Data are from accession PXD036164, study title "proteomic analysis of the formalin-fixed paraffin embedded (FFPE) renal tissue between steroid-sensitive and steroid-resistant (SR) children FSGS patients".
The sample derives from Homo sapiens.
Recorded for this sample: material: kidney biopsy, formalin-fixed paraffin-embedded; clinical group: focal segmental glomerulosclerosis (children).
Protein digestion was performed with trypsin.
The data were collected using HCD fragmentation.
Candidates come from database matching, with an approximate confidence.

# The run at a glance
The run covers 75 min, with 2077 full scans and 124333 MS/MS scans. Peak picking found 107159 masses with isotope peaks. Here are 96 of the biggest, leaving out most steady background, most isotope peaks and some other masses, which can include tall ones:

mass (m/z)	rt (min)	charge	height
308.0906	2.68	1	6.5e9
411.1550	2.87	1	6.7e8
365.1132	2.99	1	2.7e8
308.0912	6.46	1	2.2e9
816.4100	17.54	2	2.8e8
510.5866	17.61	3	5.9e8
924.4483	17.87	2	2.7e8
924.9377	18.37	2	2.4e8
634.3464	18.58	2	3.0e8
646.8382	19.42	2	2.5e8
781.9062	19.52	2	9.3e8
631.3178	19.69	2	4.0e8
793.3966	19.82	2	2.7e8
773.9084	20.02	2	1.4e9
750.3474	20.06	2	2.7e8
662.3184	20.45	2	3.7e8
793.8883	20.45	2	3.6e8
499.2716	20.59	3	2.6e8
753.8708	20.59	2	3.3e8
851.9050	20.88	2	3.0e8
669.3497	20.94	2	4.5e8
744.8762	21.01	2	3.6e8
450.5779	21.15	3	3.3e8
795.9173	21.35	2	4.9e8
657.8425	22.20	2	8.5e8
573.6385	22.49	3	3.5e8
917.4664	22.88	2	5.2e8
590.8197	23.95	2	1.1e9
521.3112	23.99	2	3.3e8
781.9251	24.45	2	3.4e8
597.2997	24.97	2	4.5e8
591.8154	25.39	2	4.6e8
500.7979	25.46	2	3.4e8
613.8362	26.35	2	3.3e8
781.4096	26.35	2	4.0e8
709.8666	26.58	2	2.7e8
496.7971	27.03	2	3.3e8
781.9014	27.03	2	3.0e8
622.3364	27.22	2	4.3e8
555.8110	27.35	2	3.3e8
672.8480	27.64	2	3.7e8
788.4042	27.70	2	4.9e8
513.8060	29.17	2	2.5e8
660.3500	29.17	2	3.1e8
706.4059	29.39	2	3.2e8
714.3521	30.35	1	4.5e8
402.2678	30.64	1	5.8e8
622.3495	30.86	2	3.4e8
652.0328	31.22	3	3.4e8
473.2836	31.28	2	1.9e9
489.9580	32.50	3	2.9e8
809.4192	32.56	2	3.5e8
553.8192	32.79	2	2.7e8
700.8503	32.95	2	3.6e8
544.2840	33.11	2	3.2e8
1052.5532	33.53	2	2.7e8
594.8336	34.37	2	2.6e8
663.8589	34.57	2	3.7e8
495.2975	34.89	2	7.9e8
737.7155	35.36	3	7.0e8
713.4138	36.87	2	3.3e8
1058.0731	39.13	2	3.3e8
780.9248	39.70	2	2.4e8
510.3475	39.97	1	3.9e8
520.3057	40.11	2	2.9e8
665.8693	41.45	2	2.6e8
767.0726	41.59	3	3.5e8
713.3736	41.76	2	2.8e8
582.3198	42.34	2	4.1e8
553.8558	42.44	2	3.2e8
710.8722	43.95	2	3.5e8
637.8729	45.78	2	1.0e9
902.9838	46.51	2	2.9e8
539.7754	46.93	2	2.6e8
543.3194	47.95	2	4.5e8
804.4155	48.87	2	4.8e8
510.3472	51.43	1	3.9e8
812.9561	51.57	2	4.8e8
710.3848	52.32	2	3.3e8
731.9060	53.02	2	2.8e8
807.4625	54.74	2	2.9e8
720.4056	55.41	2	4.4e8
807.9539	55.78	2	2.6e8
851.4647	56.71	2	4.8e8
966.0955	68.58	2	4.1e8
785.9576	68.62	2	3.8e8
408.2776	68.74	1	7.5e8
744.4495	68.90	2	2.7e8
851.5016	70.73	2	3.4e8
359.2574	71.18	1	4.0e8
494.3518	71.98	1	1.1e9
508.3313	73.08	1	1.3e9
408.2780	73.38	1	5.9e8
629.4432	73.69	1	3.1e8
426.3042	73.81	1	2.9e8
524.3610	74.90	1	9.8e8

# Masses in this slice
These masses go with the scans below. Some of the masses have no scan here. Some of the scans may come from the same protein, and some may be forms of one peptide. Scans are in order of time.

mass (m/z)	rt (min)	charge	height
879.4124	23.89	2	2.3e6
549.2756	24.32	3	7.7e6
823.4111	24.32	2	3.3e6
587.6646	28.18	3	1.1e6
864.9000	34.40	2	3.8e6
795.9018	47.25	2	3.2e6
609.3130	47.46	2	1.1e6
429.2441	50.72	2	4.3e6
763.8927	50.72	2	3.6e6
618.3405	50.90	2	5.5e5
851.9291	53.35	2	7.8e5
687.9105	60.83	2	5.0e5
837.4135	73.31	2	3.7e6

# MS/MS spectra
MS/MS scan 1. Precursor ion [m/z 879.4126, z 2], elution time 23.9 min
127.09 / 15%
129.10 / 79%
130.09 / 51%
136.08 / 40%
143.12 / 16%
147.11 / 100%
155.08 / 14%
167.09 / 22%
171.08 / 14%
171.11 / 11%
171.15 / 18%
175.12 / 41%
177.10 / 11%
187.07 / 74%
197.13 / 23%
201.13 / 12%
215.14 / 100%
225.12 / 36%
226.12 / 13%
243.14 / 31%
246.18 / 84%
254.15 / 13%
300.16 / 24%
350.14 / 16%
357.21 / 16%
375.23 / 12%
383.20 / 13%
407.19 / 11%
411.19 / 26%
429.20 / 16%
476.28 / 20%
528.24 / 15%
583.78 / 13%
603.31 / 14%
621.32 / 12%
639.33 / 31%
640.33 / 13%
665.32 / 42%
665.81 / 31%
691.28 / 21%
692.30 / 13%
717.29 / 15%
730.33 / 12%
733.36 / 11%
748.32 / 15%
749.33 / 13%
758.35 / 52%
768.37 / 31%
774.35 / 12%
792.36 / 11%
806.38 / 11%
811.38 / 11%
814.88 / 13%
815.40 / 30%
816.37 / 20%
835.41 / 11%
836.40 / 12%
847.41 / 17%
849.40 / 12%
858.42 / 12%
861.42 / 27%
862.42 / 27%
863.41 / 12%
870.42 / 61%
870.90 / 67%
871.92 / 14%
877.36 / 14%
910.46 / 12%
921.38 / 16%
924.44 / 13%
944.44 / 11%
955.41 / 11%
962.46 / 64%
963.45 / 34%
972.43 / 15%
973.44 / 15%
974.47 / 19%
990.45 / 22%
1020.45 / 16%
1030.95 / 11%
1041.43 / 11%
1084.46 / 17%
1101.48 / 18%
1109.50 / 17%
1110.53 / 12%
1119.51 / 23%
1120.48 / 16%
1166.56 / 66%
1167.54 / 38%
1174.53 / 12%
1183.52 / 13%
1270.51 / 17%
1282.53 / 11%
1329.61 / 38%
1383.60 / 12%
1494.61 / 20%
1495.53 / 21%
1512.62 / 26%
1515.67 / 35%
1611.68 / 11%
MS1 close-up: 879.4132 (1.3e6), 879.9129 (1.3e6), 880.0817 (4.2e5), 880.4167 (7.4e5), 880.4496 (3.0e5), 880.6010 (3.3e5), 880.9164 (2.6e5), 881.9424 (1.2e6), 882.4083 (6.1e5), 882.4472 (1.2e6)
What each peak is: 147.11 [y1+]; 215.14 [a2+]; 246.18 [y2+]; 129.10 [y1-H2O+]; 187.07 [int(GE)]; 870.90 [p-NH3++]; 1166.56 [y9+]; 962.46 [y7+]; 870.42 [p-H2O++]; 758.35 [y12++]; 130.09 [y1-NH3+]; 665.32 [y10++]; 136.08 [imm(Y)]; 1329.61 [y10+]; 225.12 [b2-H2O+]; 1515.67 [y12+]; 243.14 [b2+]; 768.37 [y6+]; 639.33 [y5+]; 411.19 [b4-H2O+]; 1512.62 [b12+]; 300.16 [b3+]; 990.45 [b8+]; 476.28 [y4+]; 1494.61 [b12-H2O+]; 1101.48 [b9-H2O+]; 429.20 [b4+]; 143.12 [int(LG-CO)]; 350.14 [int(GEY)]; 357.21 [y3-H2O+]; 972.43 [b8-H2O+]; 749.33 [y12-H2O++]; 814.88 [y13++]; 692.30 [b11++]; 583.78 [y9++]; 621.32 [y5-H2O+]; 1383.60 [b11+]; 375.23 [y3+]; 171.11 [int(LG)]; 1282.53 [b10+]; 806.38 [y13-NH3++]; 944.44 [y7-H2O+]; 1611.68 [b13+]
Possible peptides:
1) ELGEYGFH[+57.0215]EYTEVK	75%
2) something unlisted	25%
Source protein: Aldehyde dehydrogenase 1A1 (ALDH1A1, P00352), if the peptide is right

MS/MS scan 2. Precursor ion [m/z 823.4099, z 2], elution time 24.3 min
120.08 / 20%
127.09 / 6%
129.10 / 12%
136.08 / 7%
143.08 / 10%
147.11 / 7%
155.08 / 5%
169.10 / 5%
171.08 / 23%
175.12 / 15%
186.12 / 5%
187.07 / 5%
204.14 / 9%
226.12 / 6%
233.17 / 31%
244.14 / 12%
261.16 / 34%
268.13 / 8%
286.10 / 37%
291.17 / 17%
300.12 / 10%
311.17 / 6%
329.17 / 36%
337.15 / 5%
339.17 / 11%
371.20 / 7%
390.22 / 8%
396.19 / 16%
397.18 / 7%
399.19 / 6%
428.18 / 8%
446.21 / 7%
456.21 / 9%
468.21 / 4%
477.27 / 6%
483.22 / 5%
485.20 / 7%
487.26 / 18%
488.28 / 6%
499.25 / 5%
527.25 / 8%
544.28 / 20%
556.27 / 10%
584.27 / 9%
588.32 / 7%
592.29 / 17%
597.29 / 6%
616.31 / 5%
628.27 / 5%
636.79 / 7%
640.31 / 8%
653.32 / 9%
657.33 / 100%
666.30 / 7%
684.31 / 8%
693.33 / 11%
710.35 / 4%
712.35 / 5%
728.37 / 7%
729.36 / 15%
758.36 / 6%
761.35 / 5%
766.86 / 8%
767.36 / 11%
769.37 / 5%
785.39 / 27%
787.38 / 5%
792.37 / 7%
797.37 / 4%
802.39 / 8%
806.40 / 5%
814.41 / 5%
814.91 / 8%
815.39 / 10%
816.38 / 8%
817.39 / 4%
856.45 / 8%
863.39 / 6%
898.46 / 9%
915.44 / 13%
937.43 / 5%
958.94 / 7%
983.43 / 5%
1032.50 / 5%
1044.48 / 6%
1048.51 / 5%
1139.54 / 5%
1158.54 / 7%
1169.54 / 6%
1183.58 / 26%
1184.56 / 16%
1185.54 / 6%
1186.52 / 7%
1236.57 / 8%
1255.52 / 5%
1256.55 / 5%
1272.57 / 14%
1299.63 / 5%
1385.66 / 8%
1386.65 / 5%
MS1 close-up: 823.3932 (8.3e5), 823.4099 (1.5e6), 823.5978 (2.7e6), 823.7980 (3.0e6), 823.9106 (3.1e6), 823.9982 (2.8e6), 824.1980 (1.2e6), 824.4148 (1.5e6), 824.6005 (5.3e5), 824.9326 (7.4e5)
What each peak is: 261.16 [b2+]; 233.17 [a2+]; 120.08 [imm(F)]; 592.29 [y6+]; 291.17 [y3+]; 729.36 [y7+]; 1272.57 [y11+]; 915.44 [y8+]; 129.10 [y1-H2O+]; 693.33 [y12++]; 767.36 [y13++ 13C]; 204.14 [y2+]; 1385.66 [y12+]; 766.86 [y13++]; 814.91 [p-H2O++ 13C]; 1158.54 [y10+]; 636.79 [y11++]; 147.11 [y1+]; 1169.54 [b9+]; 477.27 [y5+]; 488.28 [b4+]; 758.36 [y13-NH3++]; 1044.48 [y9+]; 1255.52 [y11-NH3+]; 814.41 [p-H2O++]; 1256.55 [b10+]; 186.12 [y2-H2O+]; 628.27 [y11-NH3++]
Possible peptides:
1) IFINNEWHDSVSGK	99%
Source protein: Aldehyde dehydrogenase 1A1 (ALDH1A1, P00352)

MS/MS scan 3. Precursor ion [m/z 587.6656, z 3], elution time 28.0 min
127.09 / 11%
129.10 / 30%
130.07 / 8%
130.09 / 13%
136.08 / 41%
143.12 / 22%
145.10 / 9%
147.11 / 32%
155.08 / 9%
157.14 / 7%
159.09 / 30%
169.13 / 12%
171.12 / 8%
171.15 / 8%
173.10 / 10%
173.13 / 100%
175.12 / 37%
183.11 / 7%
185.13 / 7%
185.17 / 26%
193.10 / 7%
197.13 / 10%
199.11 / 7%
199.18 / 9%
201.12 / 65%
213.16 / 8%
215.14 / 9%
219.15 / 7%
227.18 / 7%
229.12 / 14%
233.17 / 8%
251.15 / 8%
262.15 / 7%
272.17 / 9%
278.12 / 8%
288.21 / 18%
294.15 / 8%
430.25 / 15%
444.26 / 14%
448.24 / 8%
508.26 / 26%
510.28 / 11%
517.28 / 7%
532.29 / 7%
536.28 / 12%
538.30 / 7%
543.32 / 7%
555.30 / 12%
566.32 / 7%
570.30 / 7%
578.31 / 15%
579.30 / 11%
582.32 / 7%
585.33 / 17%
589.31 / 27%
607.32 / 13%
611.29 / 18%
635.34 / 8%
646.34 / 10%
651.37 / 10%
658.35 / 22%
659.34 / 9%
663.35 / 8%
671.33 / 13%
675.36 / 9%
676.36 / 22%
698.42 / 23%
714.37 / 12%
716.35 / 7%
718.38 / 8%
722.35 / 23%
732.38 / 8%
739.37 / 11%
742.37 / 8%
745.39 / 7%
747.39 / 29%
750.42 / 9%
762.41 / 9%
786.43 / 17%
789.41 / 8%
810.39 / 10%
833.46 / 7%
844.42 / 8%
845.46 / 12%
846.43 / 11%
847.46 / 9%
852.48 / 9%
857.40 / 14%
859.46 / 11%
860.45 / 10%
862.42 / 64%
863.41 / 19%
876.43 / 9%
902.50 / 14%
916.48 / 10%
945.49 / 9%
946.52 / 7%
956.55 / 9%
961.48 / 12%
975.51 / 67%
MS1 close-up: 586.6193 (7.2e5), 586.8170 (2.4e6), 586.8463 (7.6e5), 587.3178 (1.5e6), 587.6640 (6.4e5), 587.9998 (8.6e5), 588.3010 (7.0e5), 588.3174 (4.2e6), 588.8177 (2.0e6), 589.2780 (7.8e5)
What each peak is: 147.11 [y1+]; 129.10 [y1-H2O+]; 698.42 [b6+]; 585.33 [b5+]; 430.25 [y7++]; 902.50 [b8+]; 130.09 [y1-NH3+]; 859.46 [y7+]; 916.48 [y8+]; 762.41 [y6+]; 663.35 [y5+]; 294.15 [y2+]; 517.28 [y4-H2O+]; 157.14 [a2+]; 745.39 [y6-NH3+]; 532.29 [y9++]
Possible peptides:
1) IAK[+14.0157]EEIFGPVQQIM[+15.9949]K	25%
2) IAKEE[+14.0157]IFGPVQQIM[+15.9949]K	5%
3) IAKE[+14.0157]EIFGPVQQIM[+15.9949]K	5%
4) something unlisted	65%
Source protein: Aldehyde dehydrogenase 1A1 (ALDH1A1, P00352), if the peptide is right

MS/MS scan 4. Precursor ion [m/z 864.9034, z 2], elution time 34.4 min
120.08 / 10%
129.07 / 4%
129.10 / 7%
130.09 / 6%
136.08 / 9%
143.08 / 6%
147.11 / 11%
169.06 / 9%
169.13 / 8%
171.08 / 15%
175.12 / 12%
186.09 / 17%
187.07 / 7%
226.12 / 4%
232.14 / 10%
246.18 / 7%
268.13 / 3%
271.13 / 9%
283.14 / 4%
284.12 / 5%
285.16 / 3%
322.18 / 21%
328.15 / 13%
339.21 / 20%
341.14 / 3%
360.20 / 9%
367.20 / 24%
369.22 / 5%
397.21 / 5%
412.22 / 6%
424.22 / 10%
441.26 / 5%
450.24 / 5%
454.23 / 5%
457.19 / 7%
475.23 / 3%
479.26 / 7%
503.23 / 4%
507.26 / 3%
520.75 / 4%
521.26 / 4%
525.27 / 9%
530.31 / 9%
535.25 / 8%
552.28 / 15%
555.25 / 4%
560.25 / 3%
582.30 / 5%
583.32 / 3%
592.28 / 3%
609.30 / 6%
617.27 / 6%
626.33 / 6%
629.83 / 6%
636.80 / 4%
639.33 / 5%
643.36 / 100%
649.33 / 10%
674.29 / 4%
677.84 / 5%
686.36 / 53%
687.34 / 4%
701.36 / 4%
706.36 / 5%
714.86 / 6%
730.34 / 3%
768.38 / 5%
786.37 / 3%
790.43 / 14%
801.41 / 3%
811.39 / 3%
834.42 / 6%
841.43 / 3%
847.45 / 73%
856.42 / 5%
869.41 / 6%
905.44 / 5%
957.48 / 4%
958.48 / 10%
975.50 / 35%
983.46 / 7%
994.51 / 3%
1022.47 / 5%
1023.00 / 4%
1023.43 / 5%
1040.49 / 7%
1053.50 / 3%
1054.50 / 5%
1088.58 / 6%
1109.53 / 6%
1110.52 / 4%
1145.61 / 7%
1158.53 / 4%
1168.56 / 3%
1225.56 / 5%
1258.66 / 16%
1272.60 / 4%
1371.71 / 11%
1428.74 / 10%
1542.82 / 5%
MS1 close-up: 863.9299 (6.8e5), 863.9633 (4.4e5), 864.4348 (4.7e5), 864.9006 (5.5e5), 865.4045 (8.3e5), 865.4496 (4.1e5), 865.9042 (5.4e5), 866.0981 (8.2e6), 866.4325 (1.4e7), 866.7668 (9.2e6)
What each peak is: 328.15 [b3+]; 147.11 [y1+]; 120.08 [imm(F)]; 271.13 [b2+]; 136.08 [imm(Y)]; 129.10 [y1-H2O+]; 246.18 [y2+]; 457.19 [b4+]; 1109.53 [y9+]; 130.09 [y1-NH3+]; 639.33 [y5+]; 905.44 [y7+]; 768.38 [y6+]; 1272.60 [y10+]; 636.80 [y10++]; 786.37 [y13++]
Possible peptides:
1) [+27.9949]-ELGEYGFHEYTEVK	40%
2) something unlisted	60%
Source protein: Aldehyde dehydrogenase 1A1 (ALDH1A1, P00352), if the peptide is right

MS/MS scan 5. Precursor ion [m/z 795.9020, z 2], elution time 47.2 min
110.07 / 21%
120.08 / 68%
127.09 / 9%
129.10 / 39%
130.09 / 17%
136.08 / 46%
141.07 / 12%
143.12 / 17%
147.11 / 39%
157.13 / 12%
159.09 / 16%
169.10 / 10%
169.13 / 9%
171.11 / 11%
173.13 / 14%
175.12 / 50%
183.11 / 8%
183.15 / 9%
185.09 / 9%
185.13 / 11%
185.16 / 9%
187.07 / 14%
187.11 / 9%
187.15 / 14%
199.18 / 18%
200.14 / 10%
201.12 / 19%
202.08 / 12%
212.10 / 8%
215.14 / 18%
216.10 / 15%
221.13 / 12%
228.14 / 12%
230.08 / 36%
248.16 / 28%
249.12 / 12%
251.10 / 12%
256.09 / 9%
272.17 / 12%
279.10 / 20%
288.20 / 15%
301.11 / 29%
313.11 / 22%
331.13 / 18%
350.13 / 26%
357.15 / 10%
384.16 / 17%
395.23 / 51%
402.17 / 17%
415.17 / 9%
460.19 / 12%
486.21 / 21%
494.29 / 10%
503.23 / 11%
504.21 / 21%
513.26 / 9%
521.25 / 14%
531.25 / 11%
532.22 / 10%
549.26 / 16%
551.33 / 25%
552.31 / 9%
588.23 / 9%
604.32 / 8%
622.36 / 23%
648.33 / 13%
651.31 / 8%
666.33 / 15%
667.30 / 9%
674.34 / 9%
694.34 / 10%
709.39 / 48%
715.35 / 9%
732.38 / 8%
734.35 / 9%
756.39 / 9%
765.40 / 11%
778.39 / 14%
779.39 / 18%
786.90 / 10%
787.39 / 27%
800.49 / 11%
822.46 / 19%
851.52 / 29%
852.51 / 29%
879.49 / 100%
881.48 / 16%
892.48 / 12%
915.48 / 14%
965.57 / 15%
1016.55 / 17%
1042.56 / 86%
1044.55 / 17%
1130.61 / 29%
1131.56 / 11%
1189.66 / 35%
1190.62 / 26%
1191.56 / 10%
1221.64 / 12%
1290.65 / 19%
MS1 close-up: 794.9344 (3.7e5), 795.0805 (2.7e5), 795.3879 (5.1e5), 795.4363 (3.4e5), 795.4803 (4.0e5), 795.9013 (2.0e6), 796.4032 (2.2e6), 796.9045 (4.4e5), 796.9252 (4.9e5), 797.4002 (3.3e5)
What each peak is: 879.49 [y9+]; 1042.56 [y10+]; 120.08 [imm(F)]; 395.23 [y3+]; 709.39 [y7+]; 136.08 [imm(Y)]; 129.10 [y1-H2O+]; 147.11 [y1+]; 301.11 [b3+]; 248.16 [y2+]; 787.39 [p-NH3++]; 551.33 [y5+]; 622.36 [y6+]; 1290.65 [y12+]; 822.46 [y8+]; 331.13 [int(N[+0.9840]NT)]; 130.09 [y1-NH3+]; 402.17 [b4+]; 216.10 [int(SAG)]; 187.07 [b2+]; 228.14 [int(AGV)]; 694.34 [y13-NH3++]; 494.29 [y4+]; 786.90 [p-H2O++]; 513.26 [y10-NH3++]
Possible peptides:
1) AN[+0.9840]NTFYGLSAGVFTK	95%
Source protein: Aldehyde dehydrogenase 1A1 (ALDH1A1, P00352)

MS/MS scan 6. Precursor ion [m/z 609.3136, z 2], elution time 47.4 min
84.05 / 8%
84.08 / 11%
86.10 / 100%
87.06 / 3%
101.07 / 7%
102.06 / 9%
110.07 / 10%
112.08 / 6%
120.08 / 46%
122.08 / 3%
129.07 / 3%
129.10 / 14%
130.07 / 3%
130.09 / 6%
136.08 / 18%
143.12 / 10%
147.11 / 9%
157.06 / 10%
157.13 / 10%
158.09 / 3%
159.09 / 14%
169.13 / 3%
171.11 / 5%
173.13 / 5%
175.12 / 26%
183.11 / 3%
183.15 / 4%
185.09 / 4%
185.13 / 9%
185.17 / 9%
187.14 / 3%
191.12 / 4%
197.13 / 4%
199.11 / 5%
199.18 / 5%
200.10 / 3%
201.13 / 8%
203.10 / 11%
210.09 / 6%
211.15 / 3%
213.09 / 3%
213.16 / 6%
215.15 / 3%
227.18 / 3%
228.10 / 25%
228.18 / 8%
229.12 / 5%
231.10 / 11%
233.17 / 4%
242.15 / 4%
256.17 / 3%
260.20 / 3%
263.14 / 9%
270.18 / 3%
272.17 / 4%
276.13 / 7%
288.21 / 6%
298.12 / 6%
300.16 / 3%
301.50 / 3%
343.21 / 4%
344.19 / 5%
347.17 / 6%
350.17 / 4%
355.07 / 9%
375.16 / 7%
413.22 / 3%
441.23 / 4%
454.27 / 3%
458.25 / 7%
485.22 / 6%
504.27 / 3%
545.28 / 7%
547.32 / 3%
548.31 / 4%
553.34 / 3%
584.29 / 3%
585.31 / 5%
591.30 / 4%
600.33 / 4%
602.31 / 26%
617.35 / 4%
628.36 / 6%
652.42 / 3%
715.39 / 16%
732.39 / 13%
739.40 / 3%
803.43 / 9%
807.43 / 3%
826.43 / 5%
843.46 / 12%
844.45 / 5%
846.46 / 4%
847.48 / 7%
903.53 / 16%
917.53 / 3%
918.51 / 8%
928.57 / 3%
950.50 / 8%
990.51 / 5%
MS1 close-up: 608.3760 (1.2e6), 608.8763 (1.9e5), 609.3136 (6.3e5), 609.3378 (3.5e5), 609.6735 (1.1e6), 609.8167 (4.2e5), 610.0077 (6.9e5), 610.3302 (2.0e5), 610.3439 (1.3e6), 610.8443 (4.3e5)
What each peak is: 86.10 [imm(L/I)]; 120.08 [imm(F)]; 602.31 [y5+]; 175.12 [y1+]; 228.10 [b2+]; 715.39 [y6+]; 159.09 [imm(W)]; 843.46 [y7+]; 157.06 [b1+]; 143.12 [int(IG-CO)]; 84.05 [imm(Q-NH3)]; 276.13 [int(FQ)]; 545.28 [y4+]; 375.16 [b3+]; 458.25 [y3+]; 101.07 [imm(Q)]; 210.09 [b2-H2O+]; 347.17 [a3+]; 990.51 [y8+]; 826.43 [y7-NH3+]; 171.11 [int(IG)]; 185.09 [int(SP)]; 242.15 [int(QI)]; 200.10 [a2+]; 158.09 [y1-NH3+]; 413.22 [y7-H2O++]; 129.07 [a1+]; 584.29 [y5-H2O+]
Possible peptides:
1) [+27.9949]-QAFQIGSPWR	90%
Source protein: Aldehyde dehydrogenase 1A1 (ALDH1A1, P00352)

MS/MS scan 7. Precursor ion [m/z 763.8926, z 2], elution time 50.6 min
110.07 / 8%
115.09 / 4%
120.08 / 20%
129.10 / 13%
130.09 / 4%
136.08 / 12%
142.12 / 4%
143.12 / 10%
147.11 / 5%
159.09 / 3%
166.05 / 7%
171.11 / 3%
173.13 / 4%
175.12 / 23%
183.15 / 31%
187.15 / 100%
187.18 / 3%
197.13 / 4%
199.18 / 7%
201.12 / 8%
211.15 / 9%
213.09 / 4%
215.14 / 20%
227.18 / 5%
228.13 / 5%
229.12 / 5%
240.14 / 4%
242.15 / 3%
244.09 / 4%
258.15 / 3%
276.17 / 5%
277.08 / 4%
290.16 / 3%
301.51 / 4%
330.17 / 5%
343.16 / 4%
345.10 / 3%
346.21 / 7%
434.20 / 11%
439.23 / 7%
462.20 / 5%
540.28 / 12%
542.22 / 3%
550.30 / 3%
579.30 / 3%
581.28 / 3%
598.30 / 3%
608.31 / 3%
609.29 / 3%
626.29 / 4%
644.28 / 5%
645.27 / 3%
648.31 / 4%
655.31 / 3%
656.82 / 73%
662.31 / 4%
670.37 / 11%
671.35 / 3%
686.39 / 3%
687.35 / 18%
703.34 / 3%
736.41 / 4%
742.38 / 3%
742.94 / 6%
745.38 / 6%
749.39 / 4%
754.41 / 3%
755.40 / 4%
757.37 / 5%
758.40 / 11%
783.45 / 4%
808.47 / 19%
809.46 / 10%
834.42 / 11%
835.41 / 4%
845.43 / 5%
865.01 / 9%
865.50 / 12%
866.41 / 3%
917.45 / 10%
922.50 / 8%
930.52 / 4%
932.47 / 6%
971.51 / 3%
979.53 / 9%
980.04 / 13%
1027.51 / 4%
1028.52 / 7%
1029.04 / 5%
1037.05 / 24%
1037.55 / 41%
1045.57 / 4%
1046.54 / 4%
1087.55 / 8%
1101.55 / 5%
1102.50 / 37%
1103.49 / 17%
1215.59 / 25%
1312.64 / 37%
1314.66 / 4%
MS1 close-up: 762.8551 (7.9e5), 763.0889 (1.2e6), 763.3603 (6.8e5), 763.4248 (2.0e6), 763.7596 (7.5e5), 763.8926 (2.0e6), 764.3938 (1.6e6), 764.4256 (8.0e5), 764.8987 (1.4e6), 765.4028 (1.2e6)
What each peak is: 187.15 [a2+]; 656.82 [y11++]; 1102.50 [y9+]; 1312.64 [y11+]; 183.15 [int(IP-CO)]; 1215.59 [y10+]; 175.12 [y1+]; 120.08 [imm(F)]; 215.14 [b2+]; 687.35 [y5+]; 136.08 [imm(Y)]; 540.28 [y4+]; 834.42 [y6+]; 211.15 [int(IP)]; 439.23 [y3+]; 276.17 [y2+]; 626.29 [int(PID[-18.0106]GNF)]; 197.13 [b2-H2O+]; 648.31 [y11-NH3++]
Possible peptides:
1) TIPID[-18.0106]GNFFTYTR	85%
2) something unlisted	15%
Source protein: Aldehyde dehydrogenase 1A1 (ALDH1A1, P00352)

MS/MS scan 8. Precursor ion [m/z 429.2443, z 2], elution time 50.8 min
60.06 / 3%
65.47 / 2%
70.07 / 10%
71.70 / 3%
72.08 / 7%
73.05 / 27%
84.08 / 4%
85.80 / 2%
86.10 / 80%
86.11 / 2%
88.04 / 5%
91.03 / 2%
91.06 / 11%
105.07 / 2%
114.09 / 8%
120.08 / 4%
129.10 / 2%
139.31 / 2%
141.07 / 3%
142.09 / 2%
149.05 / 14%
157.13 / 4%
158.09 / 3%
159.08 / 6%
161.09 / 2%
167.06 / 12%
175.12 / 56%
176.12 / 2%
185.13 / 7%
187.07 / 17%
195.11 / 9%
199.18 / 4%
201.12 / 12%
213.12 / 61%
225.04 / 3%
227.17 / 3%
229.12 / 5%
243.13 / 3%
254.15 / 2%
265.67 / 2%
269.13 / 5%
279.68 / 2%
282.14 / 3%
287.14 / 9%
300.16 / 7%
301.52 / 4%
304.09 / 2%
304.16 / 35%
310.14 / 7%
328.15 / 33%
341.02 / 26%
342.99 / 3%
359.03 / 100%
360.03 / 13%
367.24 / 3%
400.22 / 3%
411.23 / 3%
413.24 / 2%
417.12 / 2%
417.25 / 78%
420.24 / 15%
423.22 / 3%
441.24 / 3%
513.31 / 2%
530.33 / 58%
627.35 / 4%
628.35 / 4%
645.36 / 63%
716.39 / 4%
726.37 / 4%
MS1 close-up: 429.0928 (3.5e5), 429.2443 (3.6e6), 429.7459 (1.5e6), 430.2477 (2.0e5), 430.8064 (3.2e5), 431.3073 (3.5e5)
What each peak is: 86.10 [imm(L/I)]; 417.25 [y3+]; 645.36 [y5+]; 213.12 [b2+]; 530.33 [y4+]; 175.12 [y1+]; 304.16 [y2+]; 328.15 [b3+]; 187.07 [int(AD)]; 420.24 [p-H2O++]; 201.12 [int(DL-CO)]; 287.14 [y2-NH3+]; 195.11 [b2-H2O+]; 114.09 [a1+]; 185.13 [a2+]; 310.14 [b3-H2O+]; 300.16 [a3+]; 159.08 [int(AD-CO)]; 229.12 [int(DL)]; 88.04 [imm(D)]; 627.35 [y5-H2O+]; 441.24 [b4+]; 243.13 [int(IE)]; 158.09 [y1-NH3+]; 400.22 [y3-NH3+]; 423.22 [b4-H2O+]; 513.31 [y4-NH3+]; 413.24 [a4+]; 142.09 [b1+]; 265.67 [y4++]
Possible peptides:
1) [+27.9949]-LADLIER	80%
2) something unlisted	20%
Source protein: Aldehyde dehydrogenase 1A1 (ALDH1A1, P00352) (or a close relative), if the peptide is right

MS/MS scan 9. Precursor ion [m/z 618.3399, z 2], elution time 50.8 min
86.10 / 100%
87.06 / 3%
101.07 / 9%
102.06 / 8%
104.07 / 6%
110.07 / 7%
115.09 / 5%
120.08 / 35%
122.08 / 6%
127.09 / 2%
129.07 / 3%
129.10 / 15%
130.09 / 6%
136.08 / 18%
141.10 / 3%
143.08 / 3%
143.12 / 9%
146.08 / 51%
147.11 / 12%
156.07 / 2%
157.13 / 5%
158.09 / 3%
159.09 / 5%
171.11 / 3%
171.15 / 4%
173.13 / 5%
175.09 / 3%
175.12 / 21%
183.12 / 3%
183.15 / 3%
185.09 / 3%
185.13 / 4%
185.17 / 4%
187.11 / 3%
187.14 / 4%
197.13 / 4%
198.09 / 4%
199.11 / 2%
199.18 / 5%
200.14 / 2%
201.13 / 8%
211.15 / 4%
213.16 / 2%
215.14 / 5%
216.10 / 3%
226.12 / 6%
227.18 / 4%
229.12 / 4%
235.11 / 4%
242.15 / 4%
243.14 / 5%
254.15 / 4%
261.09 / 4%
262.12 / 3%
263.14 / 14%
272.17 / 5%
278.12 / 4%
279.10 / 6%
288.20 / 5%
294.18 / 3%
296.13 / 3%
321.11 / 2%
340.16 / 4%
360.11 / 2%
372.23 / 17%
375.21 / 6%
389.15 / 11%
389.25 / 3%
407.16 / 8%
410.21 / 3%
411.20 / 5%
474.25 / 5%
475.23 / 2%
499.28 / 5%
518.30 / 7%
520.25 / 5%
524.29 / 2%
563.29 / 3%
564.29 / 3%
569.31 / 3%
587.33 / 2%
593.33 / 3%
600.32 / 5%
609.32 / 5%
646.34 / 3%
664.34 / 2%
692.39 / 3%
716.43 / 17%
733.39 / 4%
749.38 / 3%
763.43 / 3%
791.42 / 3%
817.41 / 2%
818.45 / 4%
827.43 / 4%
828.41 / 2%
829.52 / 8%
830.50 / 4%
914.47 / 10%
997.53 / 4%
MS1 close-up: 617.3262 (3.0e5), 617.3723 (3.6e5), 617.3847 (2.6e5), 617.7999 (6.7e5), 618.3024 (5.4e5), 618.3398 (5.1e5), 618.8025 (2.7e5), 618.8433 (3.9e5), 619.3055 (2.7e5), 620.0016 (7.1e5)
What each peak is: 86.10 [imm(L/I)]; 175.12 [y1+]; 136.08 [imm(Y)]; 716.43 [y6+]; 372.23 [y3-NH3+]; 389.15 [b3-H2O+]; 101.07 [imm(Q)]; 102.06 [imm(E)]; 407.16 [b3+]; 829.52 [y7+]; 518.30 [y4+]; 279.10 [b2+]; 288.20 [y2+]; 609.32 [p-H2O++]; 520.25 [b4+]; 261.09 [b2-H2O+]; 389.25 [y3+]; 158.09 [y1-NH3+]
Possible peptides:
1) [+27.9949]-YSQLVVETIR	85%
2) something unlisted	15%
Source protein: Histone H1.10 (H1-10, Q92522)

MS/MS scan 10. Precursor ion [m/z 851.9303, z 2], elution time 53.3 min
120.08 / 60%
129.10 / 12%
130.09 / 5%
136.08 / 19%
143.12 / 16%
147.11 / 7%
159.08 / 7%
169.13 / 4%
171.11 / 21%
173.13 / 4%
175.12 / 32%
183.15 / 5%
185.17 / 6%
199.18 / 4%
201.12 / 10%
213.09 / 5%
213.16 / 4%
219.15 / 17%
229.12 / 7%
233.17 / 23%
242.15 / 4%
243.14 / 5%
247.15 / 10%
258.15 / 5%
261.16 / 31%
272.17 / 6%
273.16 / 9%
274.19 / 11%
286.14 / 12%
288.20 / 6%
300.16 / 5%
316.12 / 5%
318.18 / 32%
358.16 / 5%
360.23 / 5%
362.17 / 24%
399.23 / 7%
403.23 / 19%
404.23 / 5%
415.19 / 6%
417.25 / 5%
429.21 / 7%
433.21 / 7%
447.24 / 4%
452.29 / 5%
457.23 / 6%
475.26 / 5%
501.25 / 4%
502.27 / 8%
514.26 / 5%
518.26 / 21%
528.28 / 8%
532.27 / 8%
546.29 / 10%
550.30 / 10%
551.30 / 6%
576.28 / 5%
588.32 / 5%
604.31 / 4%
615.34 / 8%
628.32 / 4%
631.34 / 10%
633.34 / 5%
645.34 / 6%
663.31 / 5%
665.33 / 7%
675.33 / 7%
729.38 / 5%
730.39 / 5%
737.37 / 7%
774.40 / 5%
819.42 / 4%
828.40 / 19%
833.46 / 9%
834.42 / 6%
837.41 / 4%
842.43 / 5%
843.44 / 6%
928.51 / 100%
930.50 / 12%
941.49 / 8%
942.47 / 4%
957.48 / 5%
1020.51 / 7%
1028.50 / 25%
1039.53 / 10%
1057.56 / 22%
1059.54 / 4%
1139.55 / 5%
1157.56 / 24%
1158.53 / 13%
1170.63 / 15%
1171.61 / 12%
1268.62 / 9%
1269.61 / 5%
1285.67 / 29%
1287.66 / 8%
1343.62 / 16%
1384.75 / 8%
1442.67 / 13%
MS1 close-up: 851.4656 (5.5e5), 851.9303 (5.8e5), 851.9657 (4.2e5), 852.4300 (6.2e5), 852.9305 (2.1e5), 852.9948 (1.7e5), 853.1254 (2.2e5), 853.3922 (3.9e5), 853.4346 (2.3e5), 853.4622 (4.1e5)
What each peak is: 120.08 [imm(F)]; 175.12 [y1+]; 261.16 [b2+]; 1028.50 [y8+]; 1157.56 [y9+]; 233.17 [a2+]; 828.40 [y6+]; 136.08 [imm(Y)]; 1343.62 [y10+]; 1442.67 [y11+]; 274.19 [y2+]; 550.30 [y4+]; 546.29 [b4+]; 941.49 [y7+]; 528.28 [b4-H2O+]; 433.21 [int(FVE[+57.0215])]; 665.33 [y5+]; 1020.51 [b8-H2O+]; 675.33 [b5+]; 663.31 [y10-H2O++]; 1139.55 [y9-H2O+]; 360.23 [b3+]; 404.23 [y3-NH3+]
Possible peptides:
1) IFVE[+57.0215]ESIYDEFVR	80%
2) [+57.0215]-IFVEESIYDEFVR	10%
Source protein: Aldehyde dehydrogenase 1A1 (ALDH1A1, P00352)

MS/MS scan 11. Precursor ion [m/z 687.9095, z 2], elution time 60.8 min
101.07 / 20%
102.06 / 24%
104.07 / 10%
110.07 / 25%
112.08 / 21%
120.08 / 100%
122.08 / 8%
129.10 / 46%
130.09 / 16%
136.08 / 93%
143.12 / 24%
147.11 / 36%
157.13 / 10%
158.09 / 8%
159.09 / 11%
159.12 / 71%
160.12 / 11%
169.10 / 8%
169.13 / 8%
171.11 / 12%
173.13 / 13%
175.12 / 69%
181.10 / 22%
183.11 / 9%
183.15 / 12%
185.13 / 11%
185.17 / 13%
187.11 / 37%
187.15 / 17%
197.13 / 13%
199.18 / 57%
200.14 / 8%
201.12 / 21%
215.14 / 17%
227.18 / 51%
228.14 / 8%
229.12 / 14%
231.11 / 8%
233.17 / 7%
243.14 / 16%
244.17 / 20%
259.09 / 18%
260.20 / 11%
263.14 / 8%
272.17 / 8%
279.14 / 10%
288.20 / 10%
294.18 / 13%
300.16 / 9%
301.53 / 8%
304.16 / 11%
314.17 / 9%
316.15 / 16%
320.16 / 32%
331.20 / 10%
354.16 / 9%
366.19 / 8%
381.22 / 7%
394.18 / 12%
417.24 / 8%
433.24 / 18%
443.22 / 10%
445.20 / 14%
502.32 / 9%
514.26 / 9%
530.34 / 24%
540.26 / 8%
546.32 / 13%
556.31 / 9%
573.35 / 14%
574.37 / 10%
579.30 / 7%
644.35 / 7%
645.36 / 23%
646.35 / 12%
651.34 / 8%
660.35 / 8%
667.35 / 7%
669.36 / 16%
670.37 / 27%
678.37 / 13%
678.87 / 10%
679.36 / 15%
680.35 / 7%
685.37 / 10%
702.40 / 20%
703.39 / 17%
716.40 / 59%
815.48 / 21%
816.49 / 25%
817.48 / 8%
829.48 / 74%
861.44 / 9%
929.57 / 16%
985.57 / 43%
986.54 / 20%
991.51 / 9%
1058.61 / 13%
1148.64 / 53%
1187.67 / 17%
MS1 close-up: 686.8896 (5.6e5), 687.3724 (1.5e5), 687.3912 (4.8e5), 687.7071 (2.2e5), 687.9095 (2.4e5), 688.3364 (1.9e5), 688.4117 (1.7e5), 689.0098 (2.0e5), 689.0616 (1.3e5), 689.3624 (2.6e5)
What each peak is: 136.08 [imm(Y)]; 829.48 [y7+]; 175.12 [y1+]; 716.40 [y6+]; 199.18 [a2+]; 1148.64 [y9+]; 227.18 [b2+]; 985.57 [y8+]; 102.06 [imm(E)]; 645.36 [y5+]; 433.24 [int(LYK[+27.9949])]; 304.16 [y2+]; 158.09 [y1-NH3+]; 417.24 [y3+]
Possible peptides:
1) LLYK[+27.9949]LADLIER	90%
Source protein: Aldehyde dehydrogenase 1A1 (ALDH1A1, P00352)

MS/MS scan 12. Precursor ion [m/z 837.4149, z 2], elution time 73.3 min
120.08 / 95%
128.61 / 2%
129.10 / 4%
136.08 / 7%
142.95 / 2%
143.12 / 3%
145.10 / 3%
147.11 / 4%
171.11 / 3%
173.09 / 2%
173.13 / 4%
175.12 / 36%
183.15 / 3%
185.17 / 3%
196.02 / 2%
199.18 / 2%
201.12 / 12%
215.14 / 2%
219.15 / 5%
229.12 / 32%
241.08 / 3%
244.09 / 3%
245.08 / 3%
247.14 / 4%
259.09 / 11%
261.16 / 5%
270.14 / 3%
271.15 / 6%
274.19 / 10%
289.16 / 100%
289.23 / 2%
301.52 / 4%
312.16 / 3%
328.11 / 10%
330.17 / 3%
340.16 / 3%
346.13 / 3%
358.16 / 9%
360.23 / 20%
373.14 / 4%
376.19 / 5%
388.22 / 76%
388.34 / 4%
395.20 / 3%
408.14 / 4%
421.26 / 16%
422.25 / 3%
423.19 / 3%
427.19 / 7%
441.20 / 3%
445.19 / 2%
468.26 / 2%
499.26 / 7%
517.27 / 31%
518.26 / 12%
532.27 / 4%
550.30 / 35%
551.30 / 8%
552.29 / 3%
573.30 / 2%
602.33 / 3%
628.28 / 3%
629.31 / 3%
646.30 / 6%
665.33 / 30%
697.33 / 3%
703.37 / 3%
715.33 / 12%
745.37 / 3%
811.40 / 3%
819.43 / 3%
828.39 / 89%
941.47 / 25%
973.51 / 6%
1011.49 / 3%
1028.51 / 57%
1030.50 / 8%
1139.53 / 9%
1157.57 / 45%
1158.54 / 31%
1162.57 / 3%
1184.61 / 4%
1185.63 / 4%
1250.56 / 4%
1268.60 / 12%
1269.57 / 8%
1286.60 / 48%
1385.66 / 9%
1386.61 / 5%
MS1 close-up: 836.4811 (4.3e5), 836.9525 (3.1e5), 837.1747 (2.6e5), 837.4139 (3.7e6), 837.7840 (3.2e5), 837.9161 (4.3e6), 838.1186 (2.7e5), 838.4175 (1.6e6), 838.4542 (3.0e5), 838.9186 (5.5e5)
What each peak is: 289.16 [b2+]; 120.08 [imm(F)]; 828.39 [y6+]; 388.22 [b3+]; 1028.51 [y8+]; 1286.60 [y10+]; 1157.57 [y9+]; 175.12 [y1+]; 550.30 [y4+]; 229.12 [int(VE)]; 517.27 [b4+]; 665.33 [y5+]; 941.47 [y7+]; 360.23 [a3+]; 421.26 [y3+]; 201.12 [int(SI)]; 715.33 [b6-H2O+]; 1268.60 [y10-H2O+]; 259.09 [int(EE)]; 274.19 [y2+]; 1385.66 [y11+]; 358.16 [int(VEE)]; 1139.53 [y9-H2O+]; 1269.57 [y10-NH3+]; 136.08 [imm(Y)]; 499.26 [b4-H2O+]; 646.30 [b5+]; 271.15 [b2-H2O+]; 219.15 [int(FV-CO)]; 376.19 [int(FVE)]; 261.16 [a2+]; 247.14 [int(FV)]; 408.14 [int(YDE)]; 1011.49 [y8-NH3+]; 245.08 [int(DE)]; 330.17 [int(ESI)]
Possible peptides:
1) [+27.9949]-IFVEESIYDEFVR	85%
2) something unlisted	15%
Source protein: Aldehyde dehydrogenase 1A1 (ALDH1A1, P00352)

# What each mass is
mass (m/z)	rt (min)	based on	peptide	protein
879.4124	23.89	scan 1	ELGEYGFH[+57.0215]EYTEVK (uncertain)	ALDH1A1, if the peptide is right
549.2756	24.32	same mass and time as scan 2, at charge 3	IFINNEWHDSVSGK	ALDH1A1
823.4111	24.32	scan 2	IFINNEWHDSVSGK	ALDH1A1
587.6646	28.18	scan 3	IAK[+14.0157]EEIFGPVQQIM[+15.9949]K (only a guess)	ALDH1A1, if the peptide is right
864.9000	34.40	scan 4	[+27.9949]-ELGEYGFHEYTEVK (only a guess)	ALDH1A1, if the peptide is right
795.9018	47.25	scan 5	AN[+0.9840]NTFYGLSAGVFTK	ALDH1A1
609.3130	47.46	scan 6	[+27.9949]-QAFQIGSPWR	ALDH1A1
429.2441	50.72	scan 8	[+27.9949]-LADLIER (uncertain)	ALDH1A1 (or a close relative), if the peptide is right
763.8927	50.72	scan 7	TIPID[-18.0106]GNFFTYTR	ALDH1A1
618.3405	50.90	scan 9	[+27.9949]-YSQLVVETIR	H1-10
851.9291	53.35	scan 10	IFVE[+57.0215]ESIYDEFVR (site uncertain)	ALDH1A1
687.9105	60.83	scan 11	LLYK[+27.9949]LADLIER	ALDH1A1
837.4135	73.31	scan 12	[+27.9949]-IFVEESIYDEFVR	ALDH1A1

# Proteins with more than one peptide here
- Scans 2, 5, 6, 7, 10, 11 and 12: 6 peptides of Aldehyde dehydrogenase 1A1 (ALDH1A1, P00352). These scans cover residues 23-36, 69-78, 88-98, 144-156, 309-321 and 421-435 of its 501 residues. Scans 1, 3, 4 and 8 may belong here too.